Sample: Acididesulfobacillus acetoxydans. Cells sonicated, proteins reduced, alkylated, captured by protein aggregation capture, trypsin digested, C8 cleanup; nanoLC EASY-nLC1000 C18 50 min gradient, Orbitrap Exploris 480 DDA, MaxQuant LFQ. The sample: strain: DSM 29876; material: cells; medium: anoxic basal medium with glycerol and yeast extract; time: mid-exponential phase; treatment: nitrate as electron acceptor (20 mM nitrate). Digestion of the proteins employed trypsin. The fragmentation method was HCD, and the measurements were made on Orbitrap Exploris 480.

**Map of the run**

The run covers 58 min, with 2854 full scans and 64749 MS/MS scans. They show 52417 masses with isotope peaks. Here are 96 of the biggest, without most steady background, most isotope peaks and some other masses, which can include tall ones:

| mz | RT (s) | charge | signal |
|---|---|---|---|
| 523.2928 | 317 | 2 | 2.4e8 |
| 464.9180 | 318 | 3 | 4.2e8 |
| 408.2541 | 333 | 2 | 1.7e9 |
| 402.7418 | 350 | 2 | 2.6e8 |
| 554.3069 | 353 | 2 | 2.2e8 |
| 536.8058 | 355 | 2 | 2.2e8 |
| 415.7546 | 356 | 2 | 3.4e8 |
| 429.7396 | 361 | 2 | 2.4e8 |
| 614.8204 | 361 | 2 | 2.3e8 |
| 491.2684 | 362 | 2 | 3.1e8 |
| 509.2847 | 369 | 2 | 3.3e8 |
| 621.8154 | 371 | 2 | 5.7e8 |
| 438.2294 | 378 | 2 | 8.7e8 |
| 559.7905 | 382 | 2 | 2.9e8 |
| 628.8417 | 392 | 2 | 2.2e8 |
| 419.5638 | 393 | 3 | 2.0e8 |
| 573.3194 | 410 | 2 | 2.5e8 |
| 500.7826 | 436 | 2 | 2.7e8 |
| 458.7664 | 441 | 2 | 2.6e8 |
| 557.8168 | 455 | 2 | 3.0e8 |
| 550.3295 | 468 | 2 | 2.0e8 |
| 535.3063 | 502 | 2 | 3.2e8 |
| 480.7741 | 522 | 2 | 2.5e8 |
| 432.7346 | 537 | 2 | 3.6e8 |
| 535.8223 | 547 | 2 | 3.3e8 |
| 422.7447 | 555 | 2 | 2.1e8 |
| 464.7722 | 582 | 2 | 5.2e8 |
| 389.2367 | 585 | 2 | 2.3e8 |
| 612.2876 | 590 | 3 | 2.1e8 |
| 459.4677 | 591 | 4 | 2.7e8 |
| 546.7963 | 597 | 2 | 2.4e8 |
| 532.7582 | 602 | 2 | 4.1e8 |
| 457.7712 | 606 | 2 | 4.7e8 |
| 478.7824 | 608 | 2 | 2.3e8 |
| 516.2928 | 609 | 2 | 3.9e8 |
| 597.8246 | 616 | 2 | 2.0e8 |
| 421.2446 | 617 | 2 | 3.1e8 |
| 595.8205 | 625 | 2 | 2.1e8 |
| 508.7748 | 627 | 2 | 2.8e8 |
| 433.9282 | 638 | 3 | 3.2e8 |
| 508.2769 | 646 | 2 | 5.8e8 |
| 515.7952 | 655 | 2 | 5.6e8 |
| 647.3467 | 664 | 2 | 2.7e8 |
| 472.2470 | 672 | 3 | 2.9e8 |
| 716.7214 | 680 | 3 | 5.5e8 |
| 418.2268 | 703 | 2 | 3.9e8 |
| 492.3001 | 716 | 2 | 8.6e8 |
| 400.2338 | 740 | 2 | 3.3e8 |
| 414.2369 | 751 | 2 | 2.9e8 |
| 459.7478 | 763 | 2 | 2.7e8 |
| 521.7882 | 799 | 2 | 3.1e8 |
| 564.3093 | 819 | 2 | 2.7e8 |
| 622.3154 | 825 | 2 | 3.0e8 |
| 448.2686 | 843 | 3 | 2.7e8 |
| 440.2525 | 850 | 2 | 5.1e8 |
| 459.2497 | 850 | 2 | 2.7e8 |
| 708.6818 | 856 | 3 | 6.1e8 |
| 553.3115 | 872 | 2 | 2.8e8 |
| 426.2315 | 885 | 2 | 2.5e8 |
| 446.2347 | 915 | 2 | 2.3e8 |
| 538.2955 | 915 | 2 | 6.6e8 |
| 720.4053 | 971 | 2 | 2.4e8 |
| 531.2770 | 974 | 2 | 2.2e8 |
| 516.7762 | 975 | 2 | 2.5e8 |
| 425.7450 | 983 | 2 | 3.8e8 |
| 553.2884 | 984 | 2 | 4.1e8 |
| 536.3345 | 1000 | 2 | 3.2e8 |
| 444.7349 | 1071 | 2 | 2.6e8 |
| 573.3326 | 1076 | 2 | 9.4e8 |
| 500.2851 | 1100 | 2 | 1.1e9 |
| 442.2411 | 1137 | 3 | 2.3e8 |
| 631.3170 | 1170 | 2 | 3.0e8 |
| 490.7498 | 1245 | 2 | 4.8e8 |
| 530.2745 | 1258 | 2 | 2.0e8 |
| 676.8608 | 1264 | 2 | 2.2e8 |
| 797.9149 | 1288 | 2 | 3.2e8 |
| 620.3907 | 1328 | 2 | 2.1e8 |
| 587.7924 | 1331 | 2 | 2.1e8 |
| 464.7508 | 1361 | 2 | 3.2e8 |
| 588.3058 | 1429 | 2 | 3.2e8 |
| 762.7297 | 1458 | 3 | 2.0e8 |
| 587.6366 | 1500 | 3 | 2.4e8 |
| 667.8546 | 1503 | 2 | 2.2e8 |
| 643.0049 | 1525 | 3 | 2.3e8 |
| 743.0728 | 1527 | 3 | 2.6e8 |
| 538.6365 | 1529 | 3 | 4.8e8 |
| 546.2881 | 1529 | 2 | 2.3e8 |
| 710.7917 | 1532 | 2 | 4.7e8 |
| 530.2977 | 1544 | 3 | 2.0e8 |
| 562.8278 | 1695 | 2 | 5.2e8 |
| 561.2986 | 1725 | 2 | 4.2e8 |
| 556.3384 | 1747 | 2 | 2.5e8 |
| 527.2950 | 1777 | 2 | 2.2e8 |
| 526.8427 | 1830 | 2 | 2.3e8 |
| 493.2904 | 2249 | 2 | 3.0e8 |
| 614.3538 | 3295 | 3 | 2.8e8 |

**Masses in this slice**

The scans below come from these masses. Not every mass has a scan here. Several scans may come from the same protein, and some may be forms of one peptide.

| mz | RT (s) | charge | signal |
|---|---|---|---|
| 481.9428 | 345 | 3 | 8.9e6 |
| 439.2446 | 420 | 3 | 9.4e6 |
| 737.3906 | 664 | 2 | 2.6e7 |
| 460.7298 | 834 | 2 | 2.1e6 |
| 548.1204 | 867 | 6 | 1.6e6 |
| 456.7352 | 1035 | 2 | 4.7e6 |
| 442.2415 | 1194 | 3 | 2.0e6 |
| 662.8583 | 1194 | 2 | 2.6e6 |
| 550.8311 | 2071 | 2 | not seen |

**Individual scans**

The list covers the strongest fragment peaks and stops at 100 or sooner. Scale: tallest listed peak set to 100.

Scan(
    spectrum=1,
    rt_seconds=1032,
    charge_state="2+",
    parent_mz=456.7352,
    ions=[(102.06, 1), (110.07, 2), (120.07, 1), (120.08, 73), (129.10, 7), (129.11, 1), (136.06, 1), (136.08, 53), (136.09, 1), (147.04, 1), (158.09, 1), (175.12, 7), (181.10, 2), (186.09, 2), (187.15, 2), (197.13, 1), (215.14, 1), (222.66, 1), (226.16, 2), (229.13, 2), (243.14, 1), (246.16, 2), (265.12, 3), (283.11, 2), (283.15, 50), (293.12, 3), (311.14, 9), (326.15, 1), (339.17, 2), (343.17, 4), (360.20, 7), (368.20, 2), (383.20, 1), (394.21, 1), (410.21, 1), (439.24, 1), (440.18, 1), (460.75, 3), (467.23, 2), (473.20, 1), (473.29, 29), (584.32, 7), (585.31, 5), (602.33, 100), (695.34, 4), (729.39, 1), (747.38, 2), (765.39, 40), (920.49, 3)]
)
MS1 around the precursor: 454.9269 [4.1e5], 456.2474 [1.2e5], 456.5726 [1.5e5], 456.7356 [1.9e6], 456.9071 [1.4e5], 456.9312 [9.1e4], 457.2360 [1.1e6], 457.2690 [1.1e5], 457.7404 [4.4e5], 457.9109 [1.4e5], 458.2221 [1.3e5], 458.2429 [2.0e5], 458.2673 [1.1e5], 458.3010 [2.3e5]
Suggested sequence: FYELNAR
Posterior probability: 99%
From: Acyl-ACP thioesterase (DEACI_1555, A0A8S0WG58)
Fragment ions: 102.06: imm(E), 120.08: imm(F), 129.11: imm(R), 136.08: imm(Y), 158.09: y1-NH3, 175.12: y1, 186.09: internal-NA, 215.14: internal-EL-CO, 229.13: y2-NH3, 243.14: internal-EL, 246.16: y2, 265.12: internal-YE-CO, 283.15: a2, 293.12: internal-YE, 311.14: b2, 343.17: y3-NH3, 360.20: y3, 383.20: y6^2, 473.29: y4, 584.32: y5-H2O, 585.31: y5-NH3, 602.33: y5, 747.38: y6-H2O, 765.39: y6

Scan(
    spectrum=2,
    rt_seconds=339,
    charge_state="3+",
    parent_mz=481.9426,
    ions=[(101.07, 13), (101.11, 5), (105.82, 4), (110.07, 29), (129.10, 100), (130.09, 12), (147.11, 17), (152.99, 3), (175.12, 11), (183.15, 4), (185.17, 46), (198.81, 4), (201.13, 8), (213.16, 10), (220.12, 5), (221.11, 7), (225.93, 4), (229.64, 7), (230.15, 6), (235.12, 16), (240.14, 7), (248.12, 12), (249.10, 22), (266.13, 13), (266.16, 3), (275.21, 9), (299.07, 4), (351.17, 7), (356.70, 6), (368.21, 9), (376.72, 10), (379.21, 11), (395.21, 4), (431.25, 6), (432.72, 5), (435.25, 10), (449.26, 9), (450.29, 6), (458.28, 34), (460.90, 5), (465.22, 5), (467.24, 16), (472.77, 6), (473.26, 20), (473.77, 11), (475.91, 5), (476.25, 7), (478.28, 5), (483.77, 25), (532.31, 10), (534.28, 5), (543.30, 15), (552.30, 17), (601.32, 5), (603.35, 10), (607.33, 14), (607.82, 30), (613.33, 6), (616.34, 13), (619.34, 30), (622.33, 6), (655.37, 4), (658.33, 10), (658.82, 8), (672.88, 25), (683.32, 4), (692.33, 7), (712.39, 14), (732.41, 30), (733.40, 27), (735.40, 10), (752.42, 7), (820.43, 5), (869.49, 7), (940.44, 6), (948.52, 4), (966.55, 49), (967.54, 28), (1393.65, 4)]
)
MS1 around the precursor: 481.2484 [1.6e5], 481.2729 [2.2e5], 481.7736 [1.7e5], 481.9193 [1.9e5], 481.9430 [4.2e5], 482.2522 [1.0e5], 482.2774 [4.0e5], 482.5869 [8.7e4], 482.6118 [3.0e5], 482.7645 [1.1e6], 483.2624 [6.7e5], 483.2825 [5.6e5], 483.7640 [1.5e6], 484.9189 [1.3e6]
Suggested sequence: VLQHPHISAGEKK
Posterior probability: 99%
From: ATP synthase subunit delta (atpH, A0A8S0W6C7)
Fragment ions: 101.07: imm(Q), 101.11: imm(K), 110.07: imm(H), 129.10: y1-H2O, 130.09: y1-NH3, 147.11: y1, 185.17: a2, 213.16: b2, 275.21: y2, 356.70: b6^2, 379.21: internal-LQH, 435.25: y8^2, 450.29: a4, 478.28: b4, 483.77: y9^2, 532.31: y5, 543.30: y10-H2O^2, 552.30: y10^2, 601.32: y6-H2O, 607.33: y11-H2O^2, 607.82: y11-NH3^2, 616.34: y11^2, 619.34: y6, 672.88: y12^2, 712.39: b6, 869.49: y8, 948.52: y9-H2O, 966.55: y9

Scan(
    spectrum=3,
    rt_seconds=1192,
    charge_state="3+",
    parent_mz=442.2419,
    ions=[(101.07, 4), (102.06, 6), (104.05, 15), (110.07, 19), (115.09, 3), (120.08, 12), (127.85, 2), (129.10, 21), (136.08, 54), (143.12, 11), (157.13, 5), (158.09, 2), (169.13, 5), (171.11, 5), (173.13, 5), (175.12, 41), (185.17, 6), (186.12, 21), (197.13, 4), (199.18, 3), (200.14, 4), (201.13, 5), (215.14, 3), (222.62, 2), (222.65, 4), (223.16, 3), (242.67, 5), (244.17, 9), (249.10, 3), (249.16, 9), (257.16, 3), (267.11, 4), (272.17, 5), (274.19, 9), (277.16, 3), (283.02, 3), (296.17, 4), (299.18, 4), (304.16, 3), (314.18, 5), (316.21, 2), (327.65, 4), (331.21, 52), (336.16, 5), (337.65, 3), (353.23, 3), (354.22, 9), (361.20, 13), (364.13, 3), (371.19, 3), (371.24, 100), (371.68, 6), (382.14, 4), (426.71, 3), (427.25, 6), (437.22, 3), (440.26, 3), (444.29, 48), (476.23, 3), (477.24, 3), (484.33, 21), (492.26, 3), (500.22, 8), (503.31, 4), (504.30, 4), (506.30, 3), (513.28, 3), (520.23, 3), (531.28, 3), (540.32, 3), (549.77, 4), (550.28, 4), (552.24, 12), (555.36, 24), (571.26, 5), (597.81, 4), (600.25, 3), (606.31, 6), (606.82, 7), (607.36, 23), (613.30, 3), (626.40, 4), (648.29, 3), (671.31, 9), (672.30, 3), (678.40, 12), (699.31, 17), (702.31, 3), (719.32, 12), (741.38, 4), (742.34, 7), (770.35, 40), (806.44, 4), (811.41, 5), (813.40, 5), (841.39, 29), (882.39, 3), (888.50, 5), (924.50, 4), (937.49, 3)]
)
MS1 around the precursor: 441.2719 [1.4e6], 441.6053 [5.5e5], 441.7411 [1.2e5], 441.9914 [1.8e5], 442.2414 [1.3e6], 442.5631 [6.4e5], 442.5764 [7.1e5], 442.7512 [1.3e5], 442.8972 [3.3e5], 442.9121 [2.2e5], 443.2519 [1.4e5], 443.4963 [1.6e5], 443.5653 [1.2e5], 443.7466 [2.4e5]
Suggested sequence: AVEHDFAALPVR
Posterior probability: 99%
From: Acyl-ACP thioesterase (DEACI_1555, A0A8S0WG58)
Fragment ions: 102.06: imm(E), 110.07: imm(H), 120.08: imm(F), 143.12: a2, 158.09: y1-NH3, 169.13: internal-PV-CO, 171.11: b2, 175.12: y1, 186.12: y3^2, 197.13: internal-PV, 242.67: y4^2, 249.10: internal-EH-H2O, 257.16: y2-NH3, 267.11: internal-EH, 274.19: y2, 353.23: y3-H2O, 354.22: y3-NH3, 364.13: internal-EHD-H2O, 371.24: y3, 382.14: internal-EHD, 437.22: b4, 484.33: y4, 513.28: y9^2, 552.24: b5, 555.36: y5, 626.40: y6, 699.31: b6, 770.35: b7, 813.40: a8, 841.39: b8, 888.50: y8
Likely interfering peptide: MKEMQAYIGVR (3+, m/z 442.56): 331.21: y3, 444.29: y4, 520.23: b4, 607.36: y5, 648.29: b5, 678.40: y6, 719.32: b6, 882.39: b7, 937.49: y8

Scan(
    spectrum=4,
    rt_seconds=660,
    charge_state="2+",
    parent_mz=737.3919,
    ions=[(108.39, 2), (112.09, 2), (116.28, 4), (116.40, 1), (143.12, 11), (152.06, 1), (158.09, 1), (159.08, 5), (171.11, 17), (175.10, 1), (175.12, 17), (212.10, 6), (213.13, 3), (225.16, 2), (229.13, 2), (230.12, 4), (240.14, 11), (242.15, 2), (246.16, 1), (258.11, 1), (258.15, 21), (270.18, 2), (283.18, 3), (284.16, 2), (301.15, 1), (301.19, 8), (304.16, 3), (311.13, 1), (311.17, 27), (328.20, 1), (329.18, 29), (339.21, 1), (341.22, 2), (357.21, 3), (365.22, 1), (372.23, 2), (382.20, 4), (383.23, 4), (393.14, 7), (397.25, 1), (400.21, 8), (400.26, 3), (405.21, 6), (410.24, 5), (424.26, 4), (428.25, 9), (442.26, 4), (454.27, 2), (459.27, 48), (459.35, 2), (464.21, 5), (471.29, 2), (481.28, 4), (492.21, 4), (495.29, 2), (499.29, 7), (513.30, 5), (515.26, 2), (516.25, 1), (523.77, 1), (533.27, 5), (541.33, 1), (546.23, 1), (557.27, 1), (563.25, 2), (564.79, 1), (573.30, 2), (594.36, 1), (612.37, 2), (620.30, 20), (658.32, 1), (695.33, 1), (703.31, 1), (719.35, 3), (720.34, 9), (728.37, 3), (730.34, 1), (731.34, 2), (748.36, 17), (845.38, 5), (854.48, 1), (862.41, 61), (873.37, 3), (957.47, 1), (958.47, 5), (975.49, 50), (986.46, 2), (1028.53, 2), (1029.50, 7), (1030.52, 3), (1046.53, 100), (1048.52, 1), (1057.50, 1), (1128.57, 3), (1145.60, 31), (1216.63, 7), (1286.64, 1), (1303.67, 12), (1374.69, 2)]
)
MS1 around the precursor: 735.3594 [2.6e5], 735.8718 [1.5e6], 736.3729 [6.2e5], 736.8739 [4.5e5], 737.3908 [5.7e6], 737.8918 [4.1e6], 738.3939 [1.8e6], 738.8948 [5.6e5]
Suggested sequence: VASAVALNQSQTER
Posterior probability: 99%
From: ATP synthase subunit delta (atpH, A0A8S0W6C7)
Fragment ions: 112.09: imm(R-NH3), 143.12: a2, 158.09: y1-NH3, 159.08: internal-AS, 171.11: b2, 175.12: y1, 212.10: internal-QT-H2O, 230.12: internal-QT, 240.14: b3-H2O, 242.15: internal-AVA, 258.15: b3, 301.19: a4, 304.16: y2, 311.17: b4-H2O, 329.18: b4, 405.21: y3, 410.24: b5-H2O, 428.25: b5, 471.29: a6, 481.28: b6-H2O, 499.29: b6, 515.26: y4-H2O, 516.25: y4-NH3, 523.77: y9^2, 533.27: y4, 564.79: y10-NH3^2, 573.30: y10^2, 594.36: b7-H2O, 612.37: b7, 620.30: y5, 748.36: y6, 845.38: y7-NH3, 854.48: b9, 862.41: y7, 957.47: y8-H2O, 958.47: y8-NH3, 975.49: y8, 1028.53: y9-H2O, 1029.50: y9-NH3, 1046.53: y9, 1128.57: y10-NH3, 1145.60: y10, 1216.63: y11, 1286.64: y12-NH3, 1303.67: y12

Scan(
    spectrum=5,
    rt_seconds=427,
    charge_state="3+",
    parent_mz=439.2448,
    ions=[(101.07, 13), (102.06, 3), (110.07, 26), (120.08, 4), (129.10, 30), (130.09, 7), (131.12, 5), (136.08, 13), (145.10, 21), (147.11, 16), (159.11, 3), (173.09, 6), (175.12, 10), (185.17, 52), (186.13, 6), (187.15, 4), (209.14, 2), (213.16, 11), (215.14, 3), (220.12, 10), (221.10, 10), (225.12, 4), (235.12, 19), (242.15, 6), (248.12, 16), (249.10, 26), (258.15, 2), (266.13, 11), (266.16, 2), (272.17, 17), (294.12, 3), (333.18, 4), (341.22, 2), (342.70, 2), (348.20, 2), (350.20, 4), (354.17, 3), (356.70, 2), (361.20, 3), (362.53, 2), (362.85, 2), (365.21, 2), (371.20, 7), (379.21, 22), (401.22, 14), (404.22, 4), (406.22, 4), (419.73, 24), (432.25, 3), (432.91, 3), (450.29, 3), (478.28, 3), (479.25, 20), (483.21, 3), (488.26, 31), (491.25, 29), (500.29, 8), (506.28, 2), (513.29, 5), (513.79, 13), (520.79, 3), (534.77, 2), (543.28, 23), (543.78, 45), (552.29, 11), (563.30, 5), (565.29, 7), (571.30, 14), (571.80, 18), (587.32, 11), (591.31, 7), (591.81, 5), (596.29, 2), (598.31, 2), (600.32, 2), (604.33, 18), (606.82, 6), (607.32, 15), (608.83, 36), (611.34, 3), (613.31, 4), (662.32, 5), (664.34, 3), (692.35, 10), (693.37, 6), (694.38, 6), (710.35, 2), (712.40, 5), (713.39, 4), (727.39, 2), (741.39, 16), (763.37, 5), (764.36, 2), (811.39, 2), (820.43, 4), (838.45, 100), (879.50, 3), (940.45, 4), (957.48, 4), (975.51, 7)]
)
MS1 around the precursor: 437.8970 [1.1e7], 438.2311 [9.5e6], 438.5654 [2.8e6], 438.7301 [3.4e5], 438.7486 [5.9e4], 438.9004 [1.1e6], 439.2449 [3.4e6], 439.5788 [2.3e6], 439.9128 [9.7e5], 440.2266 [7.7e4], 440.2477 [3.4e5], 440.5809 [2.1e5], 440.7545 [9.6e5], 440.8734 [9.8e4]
Against scan 2, the neutral mass is about 128.09 Da lighter. Recurring here: that scan's b2, b4, b6, b6^2 and y1. Shifted by that mass, divided by the ion's charge: scan 2's y5 to 404.22 (y4 here), y6 to 491.25 (y5 here), y8 to 741.39 (y7 here), y8^2 to 371.20 (y7^2 here), y9 to 838.45 (y8 here).
Suggested sequence: VLQHPHISAGEK
Posterior probability: 99%
From: ATP synthase subunit delta (atpH, A0A8S0W6C7)
Fragment ions: 101.07: imm(Q), 102.06: imm(E), 110.07: imm(H), 129.10: y1-H2O, 130.09: y1-NH3, 147.11: y1, 185.17: a2, 213.16: b2, 235.12: internal-HP, 242.15: internal-LQ, 258.15: y2-H2O, 266.13: internal-QH, 333.18: y3, 341.22: b3, 348.20: internal-PHI, 356.70: b6^2, 371.20: y7^2, 379.21: internal-LQH, 404.22: y4, 406.22: y11^3, 419.73: y8^2, 450.29: a4, 478.28: b4, 479.25: y9-H2O^2, 488.26: y9^2, 491.25: y5, 506.28: internal-PHISA, 520.79: b10^2, 543.28: y10-H2O^2, 543.78: y10-NH3^2, 552.29: y10^2, 563.30: internal-PHISAG, 600.32: y11-NH3^2, 604.33: y6, 608.83: y11^2, 694.38: b6-H2O, 712.40: b6, 741.39: y7, 820.43: y8-H2O, 838.45: y8, 975.51: y9

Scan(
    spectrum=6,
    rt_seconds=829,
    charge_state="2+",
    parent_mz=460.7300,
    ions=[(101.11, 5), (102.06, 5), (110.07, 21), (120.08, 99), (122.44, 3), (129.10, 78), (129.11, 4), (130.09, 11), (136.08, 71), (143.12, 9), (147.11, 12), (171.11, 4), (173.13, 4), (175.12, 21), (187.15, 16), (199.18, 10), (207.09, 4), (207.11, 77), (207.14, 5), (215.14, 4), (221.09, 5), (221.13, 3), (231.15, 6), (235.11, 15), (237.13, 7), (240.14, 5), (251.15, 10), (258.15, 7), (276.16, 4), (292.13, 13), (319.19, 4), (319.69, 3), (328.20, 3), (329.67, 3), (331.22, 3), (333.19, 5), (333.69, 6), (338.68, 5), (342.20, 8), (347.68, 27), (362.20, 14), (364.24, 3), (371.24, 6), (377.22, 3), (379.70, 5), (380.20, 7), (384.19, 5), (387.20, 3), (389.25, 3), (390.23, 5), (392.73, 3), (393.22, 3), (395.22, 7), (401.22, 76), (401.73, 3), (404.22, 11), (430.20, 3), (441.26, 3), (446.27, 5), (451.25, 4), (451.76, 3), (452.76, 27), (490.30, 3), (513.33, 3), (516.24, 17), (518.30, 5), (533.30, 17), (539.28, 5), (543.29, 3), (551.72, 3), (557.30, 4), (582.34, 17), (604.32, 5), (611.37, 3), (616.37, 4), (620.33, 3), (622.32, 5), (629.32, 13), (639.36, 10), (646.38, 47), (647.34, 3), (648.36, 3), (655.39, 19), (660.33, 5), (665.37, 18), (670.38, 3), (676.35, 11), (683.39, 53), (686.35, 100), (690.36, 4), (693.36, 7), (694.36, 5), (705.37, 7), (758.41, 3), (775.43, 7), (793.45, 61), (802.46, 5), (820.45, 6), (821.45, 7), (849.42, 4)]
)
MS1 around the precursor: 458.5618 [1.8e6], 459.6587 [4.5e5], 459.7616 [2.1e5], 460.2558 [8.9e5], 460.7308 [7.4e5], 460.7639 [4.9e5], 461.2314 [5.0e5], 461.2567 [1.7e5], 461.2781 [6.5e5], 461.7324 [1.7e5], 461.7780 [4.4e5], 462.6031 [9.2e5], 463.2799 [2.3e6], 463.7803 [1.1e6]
Suggested sequence: AYGLDPER
Posterior probability: 99%
From: Acyl-ACP thioesterase (DEACI_1555, A0A8S0WG58)
Fragment ions: 102.06: imm(E), 129.11: imm(R), 136.08: imm(Y), 175.12: y1, 207.11: a2, 235.11: b2, 292.13: b3, 384.19: y3-NH3, 401.22: y3, 516.24: y4, 629.32: y5, 686.35: y6
Likely interfering peptide: KFLSGLEK (2+, m/z 461.28): 147.11: y1, 446.27: y4, 533.30: y5, 646.38: y6, 775.43: b7, 793.45: y7

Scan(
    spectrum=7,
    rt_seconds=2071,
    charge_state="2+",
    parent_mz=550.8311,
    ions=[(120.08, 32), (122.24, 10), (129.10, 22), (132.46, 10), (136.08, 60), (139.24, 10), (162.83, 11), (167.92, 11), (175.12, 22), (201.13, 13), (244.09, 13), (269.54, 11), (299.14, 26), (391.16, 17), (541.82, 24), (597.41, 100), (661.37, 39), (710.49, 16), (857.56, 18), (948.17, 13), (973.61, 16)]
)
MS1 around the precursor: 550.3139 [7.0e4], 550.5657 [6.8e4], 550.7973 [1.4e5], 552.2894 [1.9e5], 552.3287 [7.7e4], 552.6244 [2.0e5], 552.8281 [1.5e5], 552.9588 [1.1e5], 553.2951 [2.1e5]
Suggested sequence: QDFLPLIVR
Posterior probability: 99%
From: ATP synthase subunit delta (atpH, A0A8S0W6C7)
Fragment ions: 120.08: imm(F), 175.12: y1, 244.09: b2, 391.16: b3, 541.82: parent-H2O^2, 597.41: y5, 710.49: y6, 857.56: y7

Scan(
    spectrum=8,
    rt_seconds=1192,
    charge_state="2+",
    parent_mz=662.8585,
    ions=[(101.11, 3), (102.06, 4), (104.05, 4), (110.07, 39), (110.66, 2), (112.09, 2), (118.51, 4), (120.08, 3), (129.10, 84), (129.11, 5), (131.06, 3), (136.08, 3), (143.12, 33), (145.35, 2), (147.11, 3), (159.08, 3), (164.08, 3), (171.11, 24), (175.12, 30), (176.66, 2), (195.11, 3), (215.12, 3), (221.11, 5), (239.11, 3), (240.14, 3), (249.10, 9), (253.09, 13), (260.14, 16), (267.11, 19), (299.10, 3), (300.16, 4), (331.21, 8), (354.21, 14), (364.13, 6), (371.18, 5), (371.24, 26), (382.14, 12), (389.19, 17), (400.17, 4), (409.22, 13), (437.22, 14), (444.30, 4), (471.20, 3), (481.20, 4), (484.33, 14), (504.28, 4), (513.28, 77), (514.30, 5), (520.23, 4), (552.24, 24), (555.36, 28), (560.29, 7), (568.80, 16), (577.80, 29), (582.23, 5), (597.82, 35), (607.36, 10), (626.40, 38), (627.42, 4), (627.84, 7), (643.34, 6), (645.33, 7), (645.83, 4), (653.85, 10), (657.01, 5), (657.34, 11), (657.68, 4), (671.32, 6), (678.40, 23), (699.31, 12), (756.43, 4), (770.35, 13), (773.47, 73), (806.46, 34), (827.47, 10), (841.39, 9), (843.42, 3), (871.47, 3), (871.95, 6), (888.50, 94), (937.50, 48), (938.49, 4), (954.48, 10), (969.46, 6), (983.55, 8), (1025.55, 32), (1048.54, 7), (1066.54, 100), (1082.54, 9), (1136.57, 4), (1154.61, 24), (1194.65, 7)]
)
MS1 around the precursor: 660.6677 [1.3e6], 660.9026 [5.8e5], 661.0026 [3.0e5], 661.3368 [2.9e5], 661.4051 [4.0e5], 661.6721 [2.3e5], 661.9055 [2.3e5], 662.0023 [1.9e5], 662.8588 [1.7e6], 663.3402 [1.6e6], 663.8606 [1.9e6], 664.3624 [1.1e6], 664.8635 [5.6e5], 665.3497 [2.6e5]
Same neutral mass as scan 3, in a different charge state and at about the same time. Recurring here: that scan's b8, y1, y3, y4, y5, y6, y8 and y9^2.
Suggested sequence: AVEHDFAALPVR
Posterior probability: 99%
From: Acyl-ACP thioesterase (DEACI_1555, A0A8S0WG58)
Fragment ions: 102.06: imm(E), 110.07: imm(H), 112.09: imm(R-NH3), 120.08: imm(F), 129.11: imm(R), 143.12: a2, 171.11: b2, 175.12: y1, 239.11: internal-EH-CO, 249.10: internal-EH-H2O, 253.09: internal-HD, 267.11: internal-EH, 300.16: b3, 354.21: y3-NH3, 364.13: internal-EHD-H2O, 371.24: y3, 382.14: internal-EHD, 400.17: internal-HDF, 409.22: a4, 437.22: b4, 471.20: internal-HDFA, 484.33: y4, 504.28: y9-H2O^2, 513.28: y9^2, 552.24: b5, 555.36: y5, 568.80: y10-H2O^2, 577.80: y10^2, 626.40: y6, 653.85: parent-H2O^2, 671.32: a6, 699.31: b6, 770.35: b7, 773.47: y7, 841.39: b8, 871.47: y8-NH3, 888.50: y8, 954.48: b9, 1025.55: y9, 1154.61: y10
Likely interfering peptide: MKEMQAYIGVR (2+, m/z 663.34): 260.14: b2, 331.21: y3, 389.19: b3, 444.30: y4, 520.23: b4, 607.36: y5, 678.40: y6, 806.46: y7, 937.50: y8, 1066.54: y9

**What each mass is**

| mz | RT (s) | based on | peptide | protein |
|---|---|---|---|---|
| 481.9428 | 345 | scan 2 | VLQHPHISAGEKK | atpH |
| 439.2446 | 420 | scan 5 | VLQHPHISAGEK | atpH |
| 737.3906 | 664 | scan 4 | VASAVALNQSQTER | atpH |
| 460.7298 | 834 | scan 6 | AYGLDPER | Acyl-ACP thioesterase (A0A8S0WG58) |
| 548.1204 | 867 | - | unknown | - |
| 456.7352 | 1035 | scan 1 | FYELNAR | Acyl-ACP thioesterase (A0A8S0WG58) |
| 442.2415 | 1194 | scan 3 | AVEHDFAALPVR | Acyl-ACP thioesterase (A0A8S0WG58) |
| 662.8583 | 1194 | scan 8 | AVEHDFAALPVR | Acyl-ACP thioesterase (A0A8S0WG58) |
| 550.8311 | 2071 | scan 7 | QDFLPLIVR | atpH |

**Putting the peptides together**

- Scans 1, 3, 6 and 8: 3 peptides of Acyl-ACP thioesterase (DEACI_1555, A0A8S0WG58). These scans cover residues 17-23 and 134-153 of its 268 residues.
- Scans 2, 4, 5 and 7: 4 peptides of ATP synthase subunit delta (atpH, A0A8S0W6C7). These scans cover residues 47-59, 87-95 and 112-125 of its 184 residues.